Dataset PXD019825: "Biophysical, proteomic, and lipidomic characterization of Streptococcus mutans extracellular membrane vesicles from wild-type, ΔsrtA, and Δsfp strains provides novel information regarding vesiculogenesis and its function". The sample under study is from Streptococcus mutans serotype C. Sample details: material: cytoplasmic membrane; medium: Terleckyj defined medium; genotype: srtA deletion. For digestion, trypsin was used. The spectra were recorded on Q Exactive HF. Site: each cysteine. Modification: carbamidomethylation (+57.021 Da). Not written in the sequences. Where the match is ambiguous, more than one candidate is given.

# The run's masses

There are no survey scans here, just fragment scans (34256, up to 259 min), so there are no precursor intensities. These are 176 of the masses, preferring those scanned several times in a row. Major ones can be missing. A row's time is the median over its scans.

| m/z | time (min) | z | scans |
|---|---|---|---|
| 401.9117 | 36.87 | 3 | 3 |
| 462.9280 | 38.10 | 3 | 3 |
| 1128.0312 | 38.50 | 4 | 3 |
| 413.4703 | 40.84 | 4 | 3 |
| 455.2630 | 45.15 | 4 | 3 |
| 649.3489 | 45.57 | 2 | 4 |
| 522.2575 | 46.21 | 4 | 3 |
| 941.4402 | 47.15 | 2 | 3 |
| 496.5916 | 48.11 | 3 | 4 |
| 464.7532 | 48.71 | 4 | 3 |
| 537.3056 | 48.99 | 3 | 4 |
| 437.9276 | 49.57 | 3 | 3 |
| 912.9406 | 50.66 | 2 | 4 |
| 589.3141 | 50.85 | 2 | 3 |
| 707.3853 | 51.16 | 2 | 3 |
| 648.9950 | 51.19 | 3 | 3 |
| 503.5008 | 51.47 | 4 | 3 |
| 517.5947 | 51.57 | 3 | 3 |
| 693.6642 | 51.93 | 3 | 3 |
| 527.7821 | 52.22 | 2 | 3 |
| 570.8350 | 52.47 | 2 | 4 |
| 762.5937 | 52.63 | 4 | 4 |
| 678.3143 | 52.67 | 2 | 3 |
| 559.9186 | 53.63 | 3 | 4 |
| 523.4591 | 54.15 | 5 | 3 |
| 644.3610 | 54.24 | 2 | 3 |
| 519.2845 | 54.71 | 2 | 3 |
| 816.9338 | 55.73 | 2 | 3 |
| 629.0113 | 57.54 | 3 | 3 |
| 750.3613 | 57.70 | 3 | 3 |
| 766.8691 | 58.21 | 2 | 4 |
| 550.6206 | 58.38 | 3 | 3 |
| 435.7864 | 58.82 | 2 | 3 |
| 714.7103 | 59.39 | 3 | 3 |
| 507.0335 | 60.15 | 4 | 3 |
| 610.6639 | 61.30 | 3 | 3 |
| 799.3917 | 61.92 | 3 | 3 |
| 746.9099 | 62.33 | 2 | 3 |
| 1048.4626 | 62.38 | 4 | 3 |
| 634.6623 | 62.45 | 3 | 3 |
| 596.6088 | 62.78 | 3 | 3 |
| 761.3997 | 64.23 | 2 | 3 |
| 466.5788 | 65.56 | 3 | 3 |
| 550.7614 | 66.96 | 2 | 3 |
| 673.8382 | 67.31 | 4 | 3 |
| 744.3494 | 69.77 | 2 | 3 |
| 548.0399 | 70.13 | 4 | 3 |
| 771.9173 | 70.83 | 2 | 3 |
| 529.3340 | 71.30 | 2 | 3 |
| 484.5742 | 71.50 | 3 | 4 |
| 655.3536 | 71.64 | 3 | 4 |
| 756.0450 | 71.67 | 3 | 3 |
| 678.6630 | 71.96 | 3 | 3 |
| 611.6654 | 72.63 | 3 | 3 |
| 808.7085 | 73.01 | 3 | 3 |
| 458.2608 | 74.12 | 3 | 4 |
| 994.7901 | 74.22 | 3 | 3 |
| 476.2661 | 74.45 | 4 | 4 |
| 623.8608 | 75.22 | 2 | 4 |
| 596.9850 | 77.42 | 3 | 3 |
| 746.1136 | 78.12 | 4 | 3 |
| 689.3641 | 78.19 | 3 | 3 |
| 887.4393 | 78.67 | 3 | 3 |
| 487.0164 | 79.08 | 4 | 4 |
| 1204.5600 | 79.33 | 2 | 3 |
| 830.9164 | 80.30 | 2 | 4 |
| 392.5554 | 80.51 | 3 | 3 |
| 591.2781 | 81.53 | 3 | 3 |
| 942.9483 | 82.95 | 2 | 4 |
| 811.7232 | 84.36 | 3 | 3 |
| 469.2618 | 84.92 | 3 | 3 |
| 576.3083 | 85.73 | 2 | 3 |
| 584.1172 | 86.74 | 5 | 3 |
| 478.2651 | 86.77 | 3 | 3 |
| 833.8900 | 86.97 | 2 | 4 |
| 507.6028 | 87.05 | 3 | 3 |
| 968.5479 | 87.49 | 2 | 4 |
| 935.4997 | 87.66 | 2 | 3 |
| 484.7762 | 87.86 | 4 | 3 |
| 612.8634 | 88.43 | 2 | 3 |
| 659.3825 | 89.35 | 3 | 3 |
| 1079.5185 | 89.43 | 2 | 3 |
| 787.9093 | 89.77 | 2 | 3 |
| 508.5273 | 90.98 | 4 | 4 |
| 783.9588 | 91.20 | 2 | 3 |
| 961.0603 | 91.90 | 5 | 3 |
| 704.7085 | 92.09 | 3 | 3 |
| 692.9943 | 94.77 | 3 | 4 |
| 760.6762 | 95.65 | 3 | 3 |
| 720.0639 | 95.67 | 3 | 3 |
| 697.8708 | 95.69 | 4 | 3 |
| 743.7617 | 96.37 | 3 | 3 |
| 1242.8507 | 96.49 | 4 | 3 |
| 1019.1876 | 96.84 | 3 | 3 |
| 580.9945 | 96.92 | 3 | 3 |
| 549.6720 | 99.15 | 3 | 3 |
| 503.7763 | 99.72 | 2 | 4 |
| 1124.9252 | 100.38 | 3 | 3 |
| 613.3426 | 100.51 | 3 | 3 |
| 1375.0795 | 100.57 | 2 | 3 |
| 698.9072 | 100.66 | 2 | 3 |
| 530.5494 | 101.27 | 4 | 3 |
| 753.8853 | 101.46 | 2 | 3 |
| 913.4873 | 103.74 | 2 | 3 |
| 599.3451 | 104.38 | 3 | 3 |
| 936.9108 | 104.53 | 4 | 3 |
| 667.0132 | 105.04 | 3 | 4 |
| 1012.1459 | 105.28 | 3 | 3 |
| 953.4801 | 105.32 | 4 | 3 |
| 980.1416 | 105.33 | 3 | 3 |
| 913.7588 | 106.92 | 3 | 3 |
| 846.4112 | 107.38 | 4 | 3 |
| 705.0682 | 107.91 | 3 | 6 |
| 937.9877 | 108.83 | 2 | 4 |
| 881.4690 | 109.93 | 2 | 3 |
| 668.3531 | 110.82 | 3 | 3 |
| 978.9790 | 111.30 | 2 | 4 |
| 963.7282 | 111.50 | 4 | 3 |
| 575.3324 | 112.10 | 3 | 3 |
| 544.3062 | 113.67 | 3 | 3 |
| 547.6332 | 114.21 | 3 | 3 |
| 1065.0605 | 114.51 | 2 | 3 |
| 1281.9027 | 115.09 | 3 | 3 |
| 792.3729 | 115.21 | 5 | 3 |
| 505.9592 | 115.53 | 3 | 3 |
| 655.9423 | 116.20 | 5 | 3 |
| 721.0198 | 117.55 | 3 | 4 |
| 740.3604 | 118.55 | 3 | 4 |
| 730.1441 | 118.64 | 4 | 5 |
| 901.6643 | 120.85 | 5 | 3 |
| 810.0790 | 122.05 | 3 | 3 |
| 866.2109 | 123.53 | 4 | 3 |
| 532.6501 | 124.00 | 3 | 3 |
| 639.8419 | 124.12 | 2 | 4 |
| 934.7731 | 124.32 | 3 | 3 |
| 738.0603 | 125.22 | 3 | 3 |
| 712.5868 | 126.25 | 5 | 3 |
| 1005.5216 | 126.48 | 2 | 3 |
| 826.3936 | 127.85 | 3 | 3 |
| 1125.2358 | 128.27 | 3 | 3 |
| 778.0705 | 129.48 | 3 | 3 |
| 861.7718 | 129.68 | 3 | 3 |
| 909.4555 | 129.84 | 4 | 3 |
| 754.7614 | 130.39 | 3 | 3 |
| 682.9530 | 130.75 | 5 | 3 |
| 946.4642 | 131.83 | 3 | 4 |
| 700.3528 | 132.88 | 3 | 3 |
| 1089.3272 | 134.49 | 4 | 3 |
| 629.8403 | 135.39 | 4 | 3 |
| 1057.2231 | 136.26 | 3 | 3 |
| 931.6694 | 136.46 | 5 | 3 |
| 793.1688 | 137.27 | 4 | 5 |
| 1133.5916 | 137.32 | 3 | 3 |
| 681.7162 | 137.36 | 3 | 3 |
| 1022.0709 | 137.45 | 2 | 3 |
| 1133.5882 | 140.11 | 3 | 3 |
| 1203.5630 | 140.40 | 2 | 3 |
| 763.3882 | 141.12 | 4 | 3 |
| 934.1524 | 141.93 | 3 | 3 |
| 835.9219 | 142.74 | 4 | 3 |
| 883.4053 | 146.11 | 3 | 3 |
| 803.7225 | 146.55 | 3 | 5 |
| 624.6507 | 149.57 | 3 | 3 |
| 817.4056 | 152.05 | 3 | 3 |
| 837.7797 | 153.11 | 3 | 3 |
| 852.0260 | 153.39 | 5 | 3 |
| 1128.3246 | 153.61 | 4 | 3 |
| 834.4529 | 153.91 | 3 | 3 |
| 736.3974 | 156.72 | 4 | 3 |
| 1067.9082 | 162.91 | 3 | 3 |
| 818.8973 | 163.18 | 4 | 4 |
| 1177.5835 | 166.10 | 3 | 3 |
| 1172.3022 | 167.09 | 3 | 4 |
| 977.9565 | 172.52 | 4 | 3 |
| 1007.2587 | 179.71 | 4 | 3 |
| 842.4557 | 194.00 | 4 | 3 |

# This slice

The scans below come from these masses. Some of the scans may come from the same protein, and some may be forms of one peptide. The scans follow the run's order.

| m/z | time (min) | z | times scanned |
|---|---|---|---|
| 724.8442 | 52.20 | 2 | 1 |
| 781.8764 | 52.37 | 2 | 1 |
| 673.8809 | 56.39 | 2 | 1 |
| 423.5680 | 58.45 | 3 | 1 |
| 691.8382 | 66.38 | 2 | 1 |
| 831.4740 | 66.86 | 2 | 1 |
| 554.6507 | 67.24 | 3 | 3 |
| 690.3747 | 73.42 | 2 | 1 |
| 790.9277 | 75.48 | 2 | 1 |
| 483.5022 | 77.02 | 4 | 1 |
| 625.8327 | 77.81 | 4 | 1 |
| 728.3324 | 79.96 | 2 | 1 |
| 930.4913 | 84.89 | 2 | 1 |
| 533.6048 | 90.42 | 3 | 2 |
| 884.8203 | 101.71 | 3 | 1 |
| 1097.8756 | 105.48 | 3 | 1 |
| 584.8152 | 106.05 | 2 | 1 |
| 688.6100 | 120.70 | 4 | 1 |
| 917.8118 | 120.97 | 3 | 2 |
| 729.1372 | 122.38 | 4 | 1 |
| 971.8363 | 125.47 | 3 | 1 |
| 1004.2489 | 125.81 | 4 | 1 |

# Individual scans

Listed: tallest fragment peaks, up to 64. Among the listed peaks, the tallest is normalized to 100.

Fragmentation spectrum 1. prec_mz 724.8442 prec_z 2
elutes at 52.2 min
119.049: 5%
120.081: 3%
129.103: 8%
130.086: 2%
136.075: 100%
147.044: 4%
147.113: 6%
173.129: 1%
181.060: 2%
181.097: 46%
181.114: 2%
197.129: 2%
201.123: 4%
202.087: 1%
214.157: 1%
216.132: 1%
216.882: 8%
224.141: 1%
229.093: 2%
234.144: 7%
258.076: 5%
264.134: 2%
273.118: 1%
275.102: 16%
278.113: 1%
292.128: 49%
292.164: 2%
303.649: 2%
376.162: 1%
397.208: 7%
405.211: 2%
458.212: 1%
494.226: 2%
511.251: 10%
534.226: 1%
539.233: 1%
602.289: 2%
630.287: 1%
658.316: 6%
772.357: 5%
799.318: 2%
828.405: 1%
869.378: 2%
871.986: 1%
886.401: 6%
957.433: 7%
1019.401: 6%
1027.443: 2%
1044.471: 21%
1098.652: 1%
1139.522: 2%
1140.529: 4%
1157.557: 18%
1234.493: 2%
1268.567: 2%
Fragment ions: y1 at 147.113, y2 at 234.144, y3 at 397.208, y4 at 511.251, y5 at 658.316, y6 at 772.357, y7 at 886.401, y8 at 957.433, y9 at 1044.471, y10 at 1157.557, b2 at 292.128, b3 at 405.211, y1-18 at 129.103, y1-17 at 130.086, y2-18 at 216.132, y4-17 at 494.226, y7-17 at 869.378, y9-17 at 1027.443, y10-17 at 1140.529, b2-17 at 275.102, a2 at 264.134, internal LS-28 at 173.129, internal LS at 201.123, internal NN at 229.093, internal SAN at 273.118, internal NY at 278.113, internal NNF at 376.162, imm. F at 120.081, imm. Y at 136.075
Ranked matches:
* YQLSANNFNYSK (99%)

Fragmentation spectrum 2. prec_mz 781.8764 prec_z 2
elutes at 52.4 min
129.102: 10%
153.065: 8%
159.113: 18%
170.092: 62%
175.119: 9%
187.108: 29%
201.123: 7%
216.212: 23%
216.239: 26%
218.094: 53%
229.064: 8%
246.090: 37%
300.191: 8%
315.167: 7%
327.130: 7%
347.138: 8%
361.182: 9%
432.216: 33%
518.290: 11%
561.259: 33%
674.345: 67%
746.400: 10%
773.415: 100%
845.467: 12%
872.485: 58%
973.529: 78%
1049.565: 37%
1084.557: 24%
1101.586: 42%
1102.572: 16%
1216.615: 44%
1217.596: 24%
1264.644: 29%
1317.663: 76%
Fragment ions: y1 at 175.119, y3 at 361.182, y4 at 432.216, y5 at 561.259, y6 at 674.345, y7 at 773.415, y8 at 872.485, y9 at 973.529, y10 at 1101.586, y11 at 1216.615, y12 at 1317.663, b2 at 246.090, b3 at 347.138, y10-17 at 1084.557, b2-17 at 229.064, a2 at 218.094, internal TV at 201.123
Ranked matches:
* NMTDQTVVLEAGER (99%)
Apparently also in the isolation window: SVLSQGFVLDGKGEK, charge 2, m/z 782.42; its peaks: b2 at 187.108, b3 at 300.191, y5 at 518.290, y7 at 746.400, y8 at 845.467, y10 at 1049.565, y12 at 1264.644

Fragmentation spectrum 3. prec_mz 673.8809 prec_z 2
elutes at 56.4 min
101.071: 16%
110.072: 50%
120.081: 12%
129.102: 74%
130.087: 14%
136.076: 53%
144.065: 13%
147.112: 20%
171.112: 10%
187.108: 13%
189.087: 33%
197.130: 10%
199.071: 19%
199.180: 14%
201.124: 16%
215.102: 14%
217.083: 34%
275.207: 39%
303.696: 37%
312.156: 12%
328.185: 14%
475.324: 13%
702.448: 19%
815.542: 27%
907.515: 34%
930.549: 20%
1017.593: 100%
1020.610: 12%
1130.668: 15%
Fragment ions: y1 at 147.112, y2 at 275.207, y4 at 475.324, y6 at 702.448, y7 at 815.542, y8 at 930.549, y9 at 1017.593, y10 at 1130.668, b2 at 217.083, y1-18 at 129.102, y1-17 at 130.087, b2-18 at 199.071, b3-18 at 312.156, a2 at 189.087, internal LS at 201.124
Ranked matches:
* DTLSDINLSIKK (99%)

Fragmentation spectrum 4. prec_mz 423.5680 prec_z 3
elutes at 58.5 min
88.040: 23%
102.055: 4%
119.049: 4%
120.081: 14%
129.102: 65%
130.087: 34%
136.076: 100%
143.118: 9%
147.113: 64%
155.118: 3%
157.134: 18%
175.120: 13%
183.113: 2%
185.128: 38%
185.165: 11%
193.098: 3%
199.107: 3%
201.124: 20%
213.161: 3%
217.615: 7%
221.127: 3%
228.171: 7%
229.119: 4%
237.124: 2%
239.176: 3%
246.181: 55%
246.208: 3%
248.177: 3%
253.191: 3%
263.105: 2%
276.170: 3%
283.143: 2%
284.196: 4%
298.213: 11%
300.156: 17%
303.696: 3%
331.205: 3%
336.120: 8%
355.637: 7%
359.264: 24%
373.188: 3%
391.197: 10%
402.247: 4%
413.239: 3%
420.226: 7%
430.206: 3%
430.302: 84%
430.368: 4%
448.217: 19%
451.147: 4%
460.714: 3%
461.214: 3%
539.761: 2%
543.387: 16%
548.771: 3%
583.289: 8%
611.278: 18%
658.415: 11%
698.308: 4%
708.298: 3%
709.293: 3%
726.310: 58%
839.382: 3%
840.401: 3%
Fragment ions: y1 at 147.113, y2 at 246.181, y3 at 359.264, y4 at 430.302, y5 at 543.387, y6 at 658.415, b2 at 276.170, b3 at 391.197, b4 at 448.217, b5 at 611.278, b6 at 726.310, y1-18 at 129.102, y1-17 at 130.087, y2-18 at 228.171, b3-18 at 373.188, b4-18 at 430.206, b6-18 at 708.298, a2 at 248.177, a4 at 420.226, a5 at 583.289, internal IA-28 at 157.134, internal IA at 185.128, internal LV-28 at 185.165, internal DI-28 at 201.124, internal LV at 213.161, internal DI at 229.119, internal FD at 263.105, internal ALV at 284.196, internal IAL at 298.213, internal DIA at 300.156, internal DGY at 336.120, internal DIAL at 413.239, internal DGYD at 451.147, imm. D at 88.040, imm. F at 120.081, imm. Y at 136.076
Ranked matches:
* KFDGYDIALVK (99%)

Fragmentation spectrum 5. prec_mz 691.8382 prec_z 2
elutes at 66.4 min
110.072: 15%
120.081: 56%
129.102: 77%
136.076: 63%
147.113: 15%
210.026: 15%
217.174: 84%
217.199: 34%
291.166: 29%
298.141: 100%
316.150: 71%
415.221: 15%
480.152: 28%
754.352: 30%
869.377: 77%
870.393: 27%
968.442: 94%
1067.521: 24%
Fragment ions: y1 at 147.113, y3 at 291.166, y7 at 754.352, y8 at 869.377, y9 at 968.442, y10 at 1067.521, b3 at 316.150, b4 at 415.221, y1-18 at 129.102, b3-18 at 298.141, internal DGCF at 480.152, imm. F at 120.081
Ranked matches:
* DSLVVDGCFVSGK (90%)

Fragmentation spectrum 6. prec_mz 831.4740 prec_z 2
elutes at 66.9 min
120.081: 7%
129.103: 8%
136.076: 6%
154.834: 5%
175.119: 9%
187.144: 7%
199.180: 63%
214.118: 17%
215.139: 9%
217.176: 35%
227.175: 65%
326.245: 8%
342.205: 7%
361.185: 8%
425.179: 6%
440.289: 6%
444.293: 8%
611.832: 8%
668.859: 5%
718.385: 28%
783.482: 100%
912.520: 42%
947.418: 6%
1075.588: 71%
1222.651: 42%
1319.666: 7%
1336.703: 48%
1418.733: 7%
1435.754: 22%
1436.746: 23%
Fragment ions: y1 at 175.119, y4 at 444.293, y7 at 783.482, y8 at 912.520, y9 at 1075.588, y10 at 1222.651, y10^2 at 611.832, y11 at 1336.703, y11^2 at 668.859, y12 at 1435.754, y12^2 at 718.385, b2 at 227.175, b3 at 326.245, b4 at 440.289, y11-17 at 1319.666, y12-17 at 1418.733, a2 at 199.180, internal VN at 214.118, internal VNF at 361.185, internal NFY at 425.179, imm. F at 120.081, imm. Y at 136.076, y12 isotope at 1436.746
Ranked matches:
* LIVNFYEPNKGIVR (99%)

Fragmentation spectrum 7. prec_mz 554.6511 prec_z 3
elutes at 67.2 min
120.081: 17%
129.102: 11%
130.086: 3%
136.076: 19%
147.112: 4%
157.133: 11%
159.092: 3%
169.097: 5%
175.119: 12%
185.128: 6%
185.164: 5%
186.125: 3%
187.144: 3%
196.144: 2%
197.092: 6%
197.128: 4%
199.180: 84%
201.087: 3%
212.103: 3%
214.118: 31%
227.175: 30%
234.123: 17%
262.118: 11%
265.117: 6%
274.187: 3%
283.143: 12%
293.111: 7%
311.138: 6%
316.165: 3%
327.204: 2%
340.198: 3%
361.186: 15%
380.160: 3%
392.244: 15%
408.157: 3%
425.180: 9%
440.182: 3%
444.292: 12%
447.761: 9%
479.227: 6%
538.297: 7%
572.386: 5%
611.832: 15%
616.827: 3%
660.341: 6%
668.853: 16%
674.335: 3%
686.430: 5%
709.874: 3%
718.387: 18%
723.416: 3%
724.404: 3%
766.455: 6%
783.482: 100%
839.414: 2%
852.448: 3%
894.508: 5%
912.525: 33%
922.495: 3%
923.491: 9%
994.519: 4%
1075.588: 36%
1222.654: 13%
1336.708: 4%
Same neutral mass as scan 6, at another charge and at about the same time. Shared peaks include scan 6's y7, y8, y9, y10, y10^2, y11, y11^2 and y12^2.
Fragment ions: y1 at 175.119, y2 at 274.187, y4 at 444.292, y5 at 572.386, y6 at 686.430, y7 at 783.482, y7^2 at 392.244, y8 at 912.525, y9 at 1075.588, y9^2 at 538.297, y10 at 1222.654, y10^2 at 611.832, y11 at 1336.708, y11^2 at 668.853, y12^2 at 718.387, b2 at 227.175, y7-17 at 766.455, y8-18 at 894.508, y8-18^2 at 447.761, y11-17^2 at 660.341, y12-17^2 at 709.874, a2 at 199.180, internal KG at 186.125, internal PN at 212.103, internal VN at 214.118, internal NF-28 at 234.123, internal NF at 262.118, internal YE-28 at 265.117, internal FY-28 at 283.143, internal YE at 293.111, internal FY at 311.138, internal IVN at 327.204, internal PNK at 340.198, internal VNF at 361.186, internal NFY at 425.180, internal FYE at 440.182, imm. F at 120.081, imm. Y at 136.076
Ranked matches:
* LIVNFYEPNKGIVR (99%)

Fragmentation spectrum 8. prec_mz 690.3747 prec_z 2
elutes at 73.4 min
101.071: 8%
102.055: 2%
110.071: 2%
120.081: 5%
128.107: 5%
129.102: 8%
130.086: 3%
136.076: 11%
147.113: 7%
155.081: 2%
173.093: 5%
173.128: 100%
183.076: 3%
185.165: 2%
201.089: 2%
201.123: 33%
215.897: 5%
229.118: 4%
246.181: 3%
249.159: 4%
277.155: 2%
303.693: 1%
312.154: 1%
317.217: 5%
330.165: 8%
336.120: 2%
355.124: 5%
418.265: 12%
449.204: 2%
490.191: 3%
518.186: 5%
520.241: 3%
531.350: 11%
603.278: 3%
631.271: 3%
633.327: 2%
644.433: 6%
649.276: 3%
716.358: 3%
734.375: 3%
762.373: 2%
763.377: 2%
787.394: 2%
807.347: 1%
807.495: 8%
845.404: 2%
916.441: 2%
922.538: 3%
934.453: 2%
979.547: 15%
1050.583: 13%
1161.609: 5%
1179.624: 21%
Fragment ions: y1 at 147.113, y2 at 246.181, y3 at 317.217, y4 at 418.265, y5 at 531.350, y6 at 644.433, y7 at 807.495, y9 at 979.547, y10 at 1050.583, y11 at 1179.624, b2 at 201.123, b3 at 330.165, y1-18 at 129.102, y1-17 at 130.086, y11-18 at 1161.609, b3-18 at 312.154, a2 at 173.128, internal TA-18 at 155.081, internal TA at 173.093, internal EA-18 at 183.076, internal EA at 201.089, internal VE at 229.118, internal YL-28 at 249.159, internal YL at 277.155, internal GDY at 336.120, internal GDYL at 449.204, imm. E at 102.055, imm. Y at 136.076
Ranked matches:
* TVEAGDYLLTAVK (99%)

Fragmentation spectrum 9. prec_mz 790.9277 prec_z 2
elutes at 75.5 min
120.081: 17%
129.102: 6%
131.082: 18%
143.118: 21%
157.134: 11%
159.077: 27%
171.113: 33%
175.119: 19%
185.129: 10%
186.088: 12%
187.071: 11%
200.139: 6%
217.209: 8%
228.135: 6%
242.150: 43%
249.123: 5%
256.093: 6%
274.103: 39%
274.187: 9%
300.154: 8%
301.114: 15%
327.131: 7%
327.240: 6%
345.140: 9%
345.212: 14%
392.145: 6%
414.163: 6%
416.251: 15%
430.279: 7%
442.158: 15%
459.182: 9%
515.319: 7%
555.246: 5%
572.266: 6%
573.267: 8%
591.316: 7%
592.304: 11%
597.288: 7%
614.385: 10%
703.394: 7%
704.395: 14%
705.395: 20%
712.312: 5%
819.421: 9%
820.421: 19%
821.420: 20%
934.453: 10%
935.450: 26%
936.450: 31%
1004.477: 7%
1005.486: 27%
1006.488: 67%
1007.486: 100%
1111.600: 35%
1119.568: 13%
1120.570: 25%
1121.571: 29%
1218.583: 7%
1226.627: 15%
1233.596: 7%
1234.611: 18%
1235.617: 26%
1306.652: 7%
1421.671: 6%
Fragment ions: y3 at 345.212, y4 at 416.251, y5 at 515.319, y6 at 614.385, y11 at 1111.600, y12 at 1226.627, b2 at 171.113, b3 at 242.150, y1-18 at 129.102, a2 at 143.118
Ranked matches:
* GIAIDPDDGIVVAPTK (99%)

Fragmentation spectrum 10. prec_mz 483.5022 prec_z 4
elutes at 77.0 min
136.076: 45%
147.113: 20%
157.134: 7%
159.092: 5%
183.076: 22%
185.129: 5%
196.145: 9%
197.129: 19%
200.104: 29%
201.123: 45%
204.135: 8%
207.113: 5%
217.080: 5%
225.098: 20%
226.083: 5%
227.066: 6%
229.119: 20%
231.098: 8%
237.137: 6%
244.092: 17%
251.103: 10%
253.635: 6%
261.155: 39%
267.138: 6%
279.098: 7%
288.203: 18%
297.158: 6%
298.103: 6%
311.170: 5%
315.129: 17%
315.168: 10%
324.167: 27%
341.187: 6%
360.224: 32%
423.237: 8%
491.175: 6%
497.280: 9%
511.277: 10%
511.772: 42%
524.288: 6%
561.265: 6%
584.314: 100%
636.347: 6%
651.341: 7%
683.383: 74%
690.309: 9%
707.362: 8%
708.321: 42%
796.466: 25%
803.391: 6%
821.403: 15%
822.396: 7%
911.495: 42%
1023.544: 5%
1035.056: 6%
Fragment ions: y1 at 147.113, y2 at 204.135, y3 at 261.155, y4 at 360.224, y5 at 497.280, y6 at 584.314, y7 at 683.383, y8 at 796.466, y9 at 911.495, b3 at 315.168, b6 at 708.321, b7 at 821.403, y10-18^2 at 511.277, y10-17^2 at 511.772, b3-18 at 297.158, b5-18 at 561.265, b6-18 at 690.309, b7-18 at 803.391, internal LA-28 at 157.134, internal LA at 185.129, internal AQ at 200.104, internal DI-28 at 201.123, internal SH at 225.098, internal DI at 229.119, internal TE at 231.098, internal HV at 237.137, internal QD at 244.092, internal DY-28 at 251.103, internal DY at 279.098, internal AQD at 315.129, internal VSH at 324.167, internal VSHV at 423.237, imm. Y at 136.076
Ranked matches:
* AKDYTELAQDIVSHVGGK (99%)

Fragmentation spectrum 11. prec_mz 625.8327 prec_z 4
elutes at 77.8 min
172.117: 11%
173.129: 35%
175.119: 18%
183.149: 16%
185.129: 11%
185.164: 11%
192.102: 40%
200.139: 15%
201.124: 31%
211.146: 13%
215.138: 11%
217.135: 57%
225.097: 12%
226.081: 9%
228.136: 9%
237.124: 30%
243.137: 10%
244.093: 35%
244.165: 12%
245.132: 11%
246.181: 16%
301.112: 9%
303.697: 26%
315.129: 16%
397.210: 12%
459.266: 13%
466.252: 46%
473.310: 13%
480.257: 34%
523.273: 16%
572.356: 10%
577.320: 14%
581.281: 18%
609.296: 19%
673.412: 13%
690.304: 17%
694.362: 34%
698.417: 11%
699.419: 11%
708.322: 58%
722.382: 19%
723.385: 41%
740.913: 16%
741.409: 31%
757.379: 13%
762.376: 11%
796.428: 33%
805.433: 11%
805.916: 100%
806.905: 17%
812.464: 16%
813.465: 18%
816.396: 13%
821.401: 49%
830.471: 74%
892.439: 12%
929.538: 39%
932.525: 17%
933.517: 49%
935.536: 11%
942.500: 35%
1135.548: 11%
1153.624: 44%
Relative to scan 10, this peptide measures about 569.32 Da heavier. The peaks in common include that scan's b6 and b7. Moved by the same mass: scan 10's y3 to 830.471 (y8 here), y4 to 929.538 (y9 here), y6 to 1153.624 (y11 here).
Fragment ions: y2 at 246.181, y4 at 473.310, y8 at 830.471, y9 at 929.538, y11 at 1153.624, y11^2 at 577.320, y14^2 at 740.913, b2 at 200.139, b6 at 708.322, b7 at 821.401, b8 at 892.439, y6-18 at 698.417, y8-18 at 812.464, y15-17^2 at 796.428, b6-18 at 690.304, internal AQD at 315.129
Ranked matches:
* AKDYTELAQDIVSHVGGKDNIVK (99%)

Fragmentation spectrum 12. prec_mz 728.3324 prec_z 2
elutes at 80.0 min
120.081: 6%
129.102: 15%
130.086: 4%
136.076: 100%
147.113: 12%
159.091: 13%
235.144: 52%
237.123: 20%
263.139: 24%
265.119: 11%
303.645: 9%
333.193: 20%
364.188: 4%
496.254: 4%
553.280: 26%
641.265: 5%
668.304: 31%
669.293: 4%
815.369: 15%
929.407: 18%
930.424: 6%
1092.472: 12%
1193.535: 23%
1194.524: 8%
Fragment ions: y1 at 147.113, y2 at 333.193, y3 at 496.254, y4 at 553.280, y5 at 668.304, y6 at 815.369, y7 at 929.407, y8 at 1092.472, y9 at 1193.535, b2 at 263.139, b3 at 364.188, y1-18 at 129.102, y1-17 at 130.086, a2 at 235.144, internal YT-28 at 237.123, internal YT at 265.119, imm. F at 120.081, imm. Y at 136.076, imm. W at 159.091
Ranked matches:
* VYTYNFN(+0.98)GYWK (99%)

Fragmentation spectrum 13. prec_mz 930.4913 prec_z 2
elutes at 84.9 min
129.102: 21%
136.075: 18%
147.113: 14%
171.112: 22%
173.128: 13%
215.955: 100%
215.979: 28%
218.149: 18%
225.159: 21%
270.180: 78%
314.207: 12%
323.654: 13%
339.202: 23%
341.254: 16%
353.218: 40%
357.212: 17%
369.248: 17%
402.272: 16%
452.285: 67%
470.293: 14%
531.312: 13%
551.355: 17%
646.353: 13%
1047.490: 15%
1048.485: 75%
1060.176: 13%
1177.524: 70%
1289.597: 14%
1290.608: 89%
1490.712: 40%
Fragment ions: none made
Ranked matches: none found

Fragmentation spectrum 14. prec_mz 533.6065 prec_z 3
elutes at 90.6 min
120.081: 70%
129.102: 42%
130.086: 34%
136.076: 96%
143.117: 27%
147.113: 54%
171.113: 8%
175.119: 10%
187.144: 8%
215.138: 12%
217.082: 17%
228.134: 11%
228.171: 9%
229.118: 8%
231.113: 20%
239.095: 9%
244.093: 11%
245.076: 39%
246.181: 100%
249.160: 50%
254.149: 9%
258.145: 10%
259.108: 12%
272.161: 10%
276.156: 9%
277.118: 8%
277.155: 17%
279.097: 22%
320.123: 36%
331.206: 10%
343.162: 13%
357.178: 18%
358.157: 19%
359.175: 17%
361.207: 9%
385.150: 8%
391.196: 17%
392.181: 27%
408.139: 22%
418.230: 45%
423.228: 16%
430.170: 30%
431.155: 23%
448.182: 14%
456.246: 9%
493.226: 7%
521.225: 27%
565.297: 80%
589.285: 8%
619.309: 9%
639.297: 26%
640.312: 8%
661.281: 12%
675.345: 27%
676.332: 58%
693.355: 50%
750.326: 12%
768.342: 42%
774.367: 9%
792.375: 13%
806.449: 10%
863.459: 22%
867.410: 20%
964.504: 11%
Fragment ions: y1 at 147.113, y2 at 276.156, y3 at 423.228, y5 at 639.297, y6 at 768.342, y7 at 867.410, b2 at 228.134, b3 at 357.178, b4 at 456.246, b5 at 619.309, y1-18 at 129.102, y1-17 at 130.086, y2-18 at 258.145, y6-18 at 750.326, internal NEV at 343.162, imm. F at 120.081, imm. Y at 136.076
Ranked matches:
* LNEVYLVESEFEK (90%)
Apparently also in the isolation window: LYDELTGIQFGDVK, charge 3, m/z 533.28; its peaks: y2 at 246.181, b2 at 277.155, y3 at 361.207, b3 at 392.181, y4 at 418.230, b4 at 521.225, y5 at 565.297, y6 at 693.355, b7 at 792.375, y8 at 863.459

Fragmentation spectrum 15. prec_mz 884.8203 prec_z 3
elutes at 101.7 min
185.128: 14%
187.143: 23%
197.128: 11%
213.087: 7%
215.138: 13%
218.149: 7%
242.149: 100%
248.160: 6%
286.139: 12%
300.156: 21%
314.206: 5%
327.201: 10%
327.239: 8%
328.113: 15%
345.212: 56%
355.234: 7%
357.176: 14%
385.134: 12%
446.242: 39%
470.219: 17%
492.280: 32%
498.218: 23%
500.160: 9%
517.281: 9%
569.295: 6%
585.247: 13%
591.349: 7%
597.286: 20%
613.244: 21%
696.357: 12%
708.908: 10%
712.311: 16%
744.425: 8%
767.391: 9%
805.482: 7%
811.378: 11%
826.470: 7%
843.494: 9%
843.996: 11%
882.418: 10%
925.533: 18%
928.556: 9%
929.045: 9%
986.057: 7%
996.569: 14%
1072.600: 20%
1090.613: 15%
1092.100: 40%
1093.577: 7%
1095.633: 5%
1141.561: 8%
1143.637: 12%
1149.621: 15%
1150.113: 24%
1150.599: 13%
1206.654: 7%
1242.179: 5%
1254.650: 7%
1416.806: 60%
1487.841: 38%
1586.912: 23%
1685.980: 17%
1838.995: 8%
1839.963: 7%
Against scan 9, the neutral mass is about 1071.60 Da heavier. The peaks in common include scan 9's b3 and y3. Moved by the same mass: that scan's y4 to 1487.841 (y14 here), y5 to 1586.912 (y15 here), y6 to 1685.980 (y16 here).
Fragment ions: y2 at 248.160, y3 at 345.212, y4 at 492.280, y5 at 591.349, y7 at 805.482, y10 at 1090.613, y13 at 1416.806, y13^2 at 708.908, y14 at 1487.841, y14^2 at 744.425, y15 at 1586.912, y16 at 1685.980, y16^2 at 843.494, y19^2 at 986.057, y21^2 at 1092.100, y22^2 at 1149.621, b3 at 242.149, b4 at 355.234, y3-18 at 327.201, y10-18 at 1072.600, a4 at 327.239, internal IA at 185.128, internal TL-28 at 187.143, internal TL-18 at 197.128, internal DP at 213.087, internal TL at 215.138, internal DGI at 286.139, internal AID at 300.156, internal VTL at 314.206, internal DPD at 328.113, internal PDDG at 385.134, internal PDDGI at 498.218, internal PDDGIV at 597.286, y16^2 isotope at 843.996, y22^2 isotope at 1150.113
Ranked matches:
* GIAIDPDDGIVVAPTKGEVTLVFPTK (99%)

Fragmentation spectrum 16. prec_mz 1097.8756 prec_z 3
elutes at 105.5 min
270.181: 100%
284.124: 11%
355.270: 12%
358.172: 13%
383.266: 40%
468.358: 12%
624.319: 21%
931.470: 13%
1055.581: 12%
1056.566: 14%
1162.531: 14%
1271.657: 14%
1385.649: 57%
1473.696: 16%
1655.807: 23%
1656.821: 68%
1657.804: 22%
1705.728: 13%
Fragment ions: y5 at 624.319, y8 at 931.470, y12 at 1385.649, b3 at 270.181, b4 at 383.266, a4 at 355.270, internal NSVG at 358.172
Ranked matches:
* GLVLINSVGVIDGDYYNNPNNEGHIFAQMK (60%)

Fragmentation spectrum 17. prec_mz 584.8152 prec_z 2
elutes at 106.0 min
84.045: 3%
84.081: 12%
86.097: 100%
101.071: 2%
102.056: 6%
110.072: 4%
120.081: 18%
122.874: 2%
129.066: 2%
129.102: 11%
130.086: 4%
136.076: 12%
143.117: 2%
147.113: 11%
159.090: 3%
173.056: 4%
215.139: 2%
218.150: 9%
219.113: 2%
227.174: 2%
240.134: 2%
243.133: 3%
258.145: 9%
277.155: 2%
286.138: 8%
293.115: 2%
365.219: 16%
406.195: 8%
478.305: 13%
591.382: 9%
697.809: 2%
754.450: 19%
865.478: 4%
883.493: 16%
Fragment ions: y1 at 147.113, y2 at 218.150, y3 at 365.219, y4 at 478.305, y5 at 591.382, y6 at 754.450, y7 at 883.493, b2 at 173.056, b3 at 286.138, y1-18 at 129.102, y1-17 at 130.086, y7-18 at 865.478, a3 at 258.145, internal LE-28 at 215.139, internal FA at 219.113, internal LL at 227.174, internal LE at 243.133, internal YL at 277.155, internal EY at 293.115, internal LEY at 406.195, imm. E-18 at 84.045, imm. K-17 at 84.081, imm. L/I at 86.097, imm. E at 102.056, imm. F at 120.081, imm. Y at 136.076
Ranked matches:
* DGLEYLLFAK (99%)

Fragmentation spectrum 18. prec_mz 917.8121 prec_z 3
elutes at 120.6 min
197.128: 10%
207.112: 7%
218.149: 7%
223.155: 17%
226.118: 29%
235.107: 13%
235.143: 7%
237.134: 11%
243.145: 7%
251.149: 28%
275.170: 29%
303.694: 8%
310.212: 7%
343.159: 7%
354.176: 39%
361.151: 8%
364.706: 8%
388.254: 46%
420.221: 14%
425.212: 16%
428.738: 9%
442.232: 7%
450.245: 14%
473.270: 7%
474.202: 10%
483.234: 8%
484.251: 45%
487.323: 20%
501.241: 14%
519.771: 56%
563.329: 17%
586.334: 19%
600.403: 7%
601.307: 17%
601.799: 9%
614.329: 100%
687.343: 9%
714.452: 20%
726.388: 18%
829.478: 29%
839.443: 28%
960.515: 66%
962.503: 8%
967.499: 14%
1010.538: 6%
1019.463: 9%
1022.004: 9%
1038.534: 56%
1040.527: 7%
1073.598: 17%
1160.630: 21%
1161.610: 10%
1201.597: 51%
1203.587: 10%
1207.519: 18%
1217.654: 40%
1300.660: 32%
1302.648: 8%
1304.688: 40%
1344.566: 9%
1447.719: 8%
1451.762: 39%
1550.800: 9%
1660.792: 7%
Fragment ions: y2 at 218.149, y3 at 275.170, y4 at 388.254, y5 at 487.323, y6 at 600.403, y7 at 714.452, y8 at 829.478, y9 at 960.515, y10 at 1073.598, y11 at 1160.630, y12 at 1217.654, y13 at 1304.688, y14 at 1451.762, y14^2 at 726.388, b2 at 251.149, b4 at 501.241, b5 at 614.329, b7 at 839.443, b7^2 at 420.221, b8 at 967.499, b8^2 at 484.251, b9 at 1038.534, b9^2 at 519.771, b10 at 1201.597, b10^2 at 601.307, b11 at 1300.660, b12 at 1447.719, b4-18 at 483.234, b15-18 at 1660.792, a2 at 223.155, a5 at 586.334, a9 at 1010.538, internal AY-28 at 207.112, internal PQ at 226.118, internal AY at 235.107, internal DNL at 343.159, internal PQQ at 354.176, internal PQQA at 425.212, internal DNLV at 442.232, internal IMDN at 474.202, internal PQQAYV at 687.343
Ranked matches:
* HISYLPQQAYVFSGSIMDNLVLGAK (99%)

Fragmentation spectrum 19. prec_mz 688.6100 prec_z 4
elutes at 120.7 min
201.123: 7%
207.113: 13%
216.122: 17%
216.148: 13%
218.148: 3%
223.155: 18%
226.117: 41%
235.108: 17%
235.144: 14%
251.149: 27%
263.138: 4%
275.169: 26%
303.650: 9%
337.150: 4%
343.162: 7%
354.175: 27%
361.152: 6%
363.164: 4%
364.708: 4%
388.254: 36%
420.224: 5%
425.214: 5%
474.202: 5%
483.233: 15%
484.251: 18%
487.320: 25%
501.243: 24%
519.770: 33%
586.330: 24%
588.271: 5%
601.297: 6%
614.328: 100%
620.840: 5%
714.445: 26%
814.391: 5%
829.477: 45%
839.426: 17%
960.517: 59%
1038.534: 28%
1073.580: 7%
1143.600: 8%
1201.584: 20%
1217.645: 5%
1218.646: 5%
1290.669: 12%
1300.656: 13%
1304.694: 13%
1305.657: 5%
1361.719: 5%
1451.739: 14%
Same neutral mass as scan 18, at another charge and at about the same time. Shared peaks include that scan's y5, y7, y8, y9, y10, y12, y13 and y14.
Fragment ions: y2 at 218.148, y3 at 275.169, y4 at 388.254, y5 at 487.320, y7 at 714.445, y8 at 829.477, y9 at 960.517, y10 at 1073.580, y12 at 1217.645, y13 at 1304.694, y14 at 1451.739, b2 at 251.149, b4 at 501.243, b5 at 614.328, b7 at 839.426, b7^2 at 420.224, b8^2 at 484.251, b9 at 1038.534, b9^2 at 519.770, b10 at 1201.584, b10^2 at 601.297, b11 at 1300.656, y2-17 at 201.123, y11-17 at 1143.600, b4-18 at 483.233, a2 at 223.155, a5 at 586.330, internal AY-28 at 207.113, internal PQ at 226.117, internal AY at 235.108, internal YV-28 at 235.144, internal YV at 263.138, internal PQQ at 354.175, internal QAY at 363.164, internal PQQA at 425.214, internal IMDN at 474.202, internal PQQAY at 588.271, y12 isotope at 1218.646
Ranked matches:
* HISYLPQQAYVFSGSIMDNLVLGAK (99%)

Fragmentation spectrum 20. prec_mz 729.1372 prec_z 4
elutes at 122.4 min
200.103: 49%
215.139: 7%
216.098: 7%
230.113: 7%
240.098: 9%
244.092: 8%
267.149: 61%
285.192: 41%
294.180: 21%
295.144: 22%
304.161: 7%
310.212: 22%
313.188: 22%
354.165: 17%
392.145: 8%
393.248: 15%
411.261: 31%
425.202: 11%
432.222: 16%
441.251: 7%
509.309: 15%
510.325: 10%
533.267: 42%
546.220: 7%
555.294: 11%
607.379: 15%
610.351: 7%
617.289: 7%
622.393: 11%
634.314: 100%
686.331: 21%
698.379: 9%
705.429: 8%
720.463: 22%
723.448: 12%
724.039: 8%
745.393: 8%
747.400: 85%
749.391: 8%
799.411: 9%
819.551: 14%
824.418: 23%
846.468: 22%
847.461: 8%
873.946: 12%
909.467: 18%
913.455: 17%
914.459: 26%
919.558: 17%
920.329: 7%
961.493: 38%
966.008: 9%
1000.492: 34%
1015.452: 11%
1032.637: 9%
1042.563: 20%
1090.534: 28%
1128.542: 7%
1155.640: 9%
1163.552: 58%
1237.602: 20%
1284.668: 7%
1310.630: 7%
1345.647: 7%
Fragment ions: y2 at 304.161, y3 at 432.222, y4 at 533.267, y5 at 634.314, y6 at 747.400, y7 at 846.468, y8 at 961.493, y9 at 1090.534, y10 at 1237.602, b3 at 200.103, b4 at 313.188, b6 at 509.309, b7 at 622.393, b10 at 919.558, b11 at 1032.637, y5-17 at 617.289, b8-18 at 705.429, a4 at 285.192, internal IT at 215.139, internal TN at 216.098, internal TQ at 230.113, internal DQ at 244.092, internal LPV at 310.212, internal FED at 392.145, internal PVIT at 411.261, internal PVIVT at 510.325, internal PVITPV at 607.379
Ranked matches:
* AAGLPVITPVIVTNSDQFEDVLTTQER (99%)

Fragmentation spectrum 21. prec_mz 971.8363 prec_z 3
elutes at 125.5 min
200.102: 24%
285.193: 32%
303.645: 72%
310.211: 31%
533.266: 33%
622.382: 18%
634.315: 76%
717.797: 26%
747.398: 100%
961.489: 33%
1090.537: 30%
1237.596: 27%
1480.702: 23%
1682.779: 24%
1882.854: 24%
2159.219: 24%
The same neutral mass as scan 20, at another charge, but 3 min later. The peaks in common include scan 20's b3, b7, y4, y5, y6, y8, y9 and y10.
Fragment ions: y4 at 533.266, y5 at 634.315, y6 at 747.398, y8 at 961.489, y9 at 1090.537, y10 at 1237.596, y12 at 1480.702, b3 at 200.102, b7 at 622.382, internal LPV at 310.211
Ranked matches:
* AAGLPVITPVIVTNSDQFEDVLTTQER (90%)

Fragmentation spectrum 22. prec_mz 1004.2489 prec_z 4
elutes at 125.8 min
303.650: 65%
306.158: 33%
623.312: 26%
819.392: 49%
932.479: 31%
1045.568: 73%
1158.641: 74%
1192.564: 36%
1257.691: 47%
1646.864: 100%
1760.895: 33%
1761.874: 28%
Fragment ions: y7 at 819.392, y8 at 932.479, y9 at 1045.568, y10 at 1158.641, y14 at 1646.864, y15 at 1760.895, a2 at 306.158
Ranked matches:
* WFQGTSHAIYQNIDYIDSINPEYVLILSGDHIYK with an M+1 precursor (45%)
* WFQGTSHAIYQNIDYIDSIN(+0.98)PEYVLILSGDHIYK (5%)
* WFQGTSHAIYQN(+0.98)IDYIDSINPEYVLILSGDHIYK (5%)
The extra dalton could be deamidation or an isotope peak.

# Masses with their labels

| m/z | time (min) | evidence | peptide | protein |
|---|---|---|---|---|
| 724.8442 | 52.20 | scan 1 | YQLSANNFNYSK | Transporter substrate-binding domain-containing protein (A0AAX1JZT6) |
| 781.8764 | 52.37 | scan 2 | NMTDQTVVLEAGER | dutA |
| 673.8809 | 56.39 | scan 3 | DTLSDINLSIKK | Peptide cleavage/export ABC transporter (A0AAX1K0V4) |
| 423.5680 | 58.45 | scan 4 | KFDGYDIALVK | Transporter substrate-binding domain-containing protein (A0AAX1JZT6) |
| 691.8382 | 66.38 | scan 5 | DSLVVDGCFVSGK | glgC |
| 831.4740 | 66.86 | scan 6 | LIVNFYEPNKGIVR | Peptide cleavage/export ABC transporter (A0AAX1K0V4) |
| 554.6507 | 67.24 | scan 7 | LIVNFYEPNKGIVR | Peptide cleavage/export ABC transporter (A0AAX1K0V4) |
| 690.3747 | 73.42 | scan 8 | TVEAGDYLLTAVK | PTS system sucrose-specific EIIBCA component (A0AAX1K4S7) |
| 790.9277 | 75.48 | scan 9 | GIAIDPDDGIVVAPTK | PTS system sucrose-specific EIIBCA component (A0AAX1K4S7) |
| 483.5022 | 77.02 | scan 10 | AKDYTELAQDIVSHVGGK | PTS system sucrose-specific EIIBCA component (A0AAX1K4S7) |
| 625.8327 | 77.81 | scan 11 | AKDYTELAQDIVSHVGGKDNIVK | PTS system sucrose-specific EIIBCA component (A0AAX1K4S7) |
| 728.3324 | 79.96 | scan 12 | VYTYNFN(+0.98)GYWK | glgC |
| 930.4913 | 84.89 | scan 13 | unlabelled | - |
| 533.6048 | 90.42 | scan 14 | LNEVYLVESEFEK | Peptide cleavage/export ABC transporter (A0AAX1K0V4) |
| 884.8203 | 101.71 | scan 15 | GIAIDPDDGIVVAPTKGEVTLVFPTK | PTS system sucrose-specific EIIBCA component (A0AAX1K4S7) |
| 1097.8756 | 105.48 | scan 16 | GLVLINSVGVIDGDYYNNPNNEGHIFAQMK (uncertain) | dutA, if the peptide is right |
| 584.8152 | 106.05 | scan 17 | DGLEYLLFAK | Transporter substrate-binding domain-containing protein (A0AAX1JZT6) |
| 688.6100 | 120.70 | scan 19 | HISYLPQQAYVFSGSIMDNLVLGAK | Peptide cleavage/export ABC transporter (A0AAX1K0V4) |
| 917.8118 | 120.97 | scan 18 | HISYLPQQAYVFSGSIMDNLVLGAK | Peptide cleavage/export ABC transporter (A0AAX1K0V4) |
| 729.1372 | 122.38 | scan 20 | AAGLPVITPVIVTNSDQFEDVLTTQER | PTS system sucrose-specific EIIBCA component (A0AAX1K4S7) |
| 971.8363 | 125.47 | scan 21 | AAGLPVITPVIVTNSDQFEDVLTTQER | PTS system sucrose-specific EIIBCA component (A0AAX1K4S7) |
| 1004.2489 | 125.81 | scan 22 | WFQGTSHAIYQNIDYIDSINPEYVLILSGDHIYK with an M+1 precursor (only a guess) | glgC, if the peptide is right |

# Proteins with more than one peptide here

- Scans 1, 4 and 17: 3 peptides of Transporter substrate-binding domain-containing protein (IGS65_005615, A0AAX1JZT6). These scans cover residues 51-61, 91-102 and 222-231 of its 273 residues.
- Scans 3, 6, 7, 14, 18 and 19: 4 peptides of Peptide cleavage/export ABC transporter (IGS65_006450, A0AAX1K0V4). These scans cover residues 502-514, 542-553, 573-586 and 603-627 of its 760 residues.
- Scans 5 and 12: 2 peptides of Glucose-1-phosphate adenylyltransferase (glgC, Q8DT53). These scans cover residues 233-243 and 294-306 of its 379 residues. Scan 22 may belong here too.
- Scans 8, 9, 10, 11, 15, 20 and 21: 6 peptides of PTS system sucrose-specific EIIBCA component (IGS65_003325, A0AAX1K4S7). These scans cover residues 2-24, 525-550 and 605-644 of its 644 residues.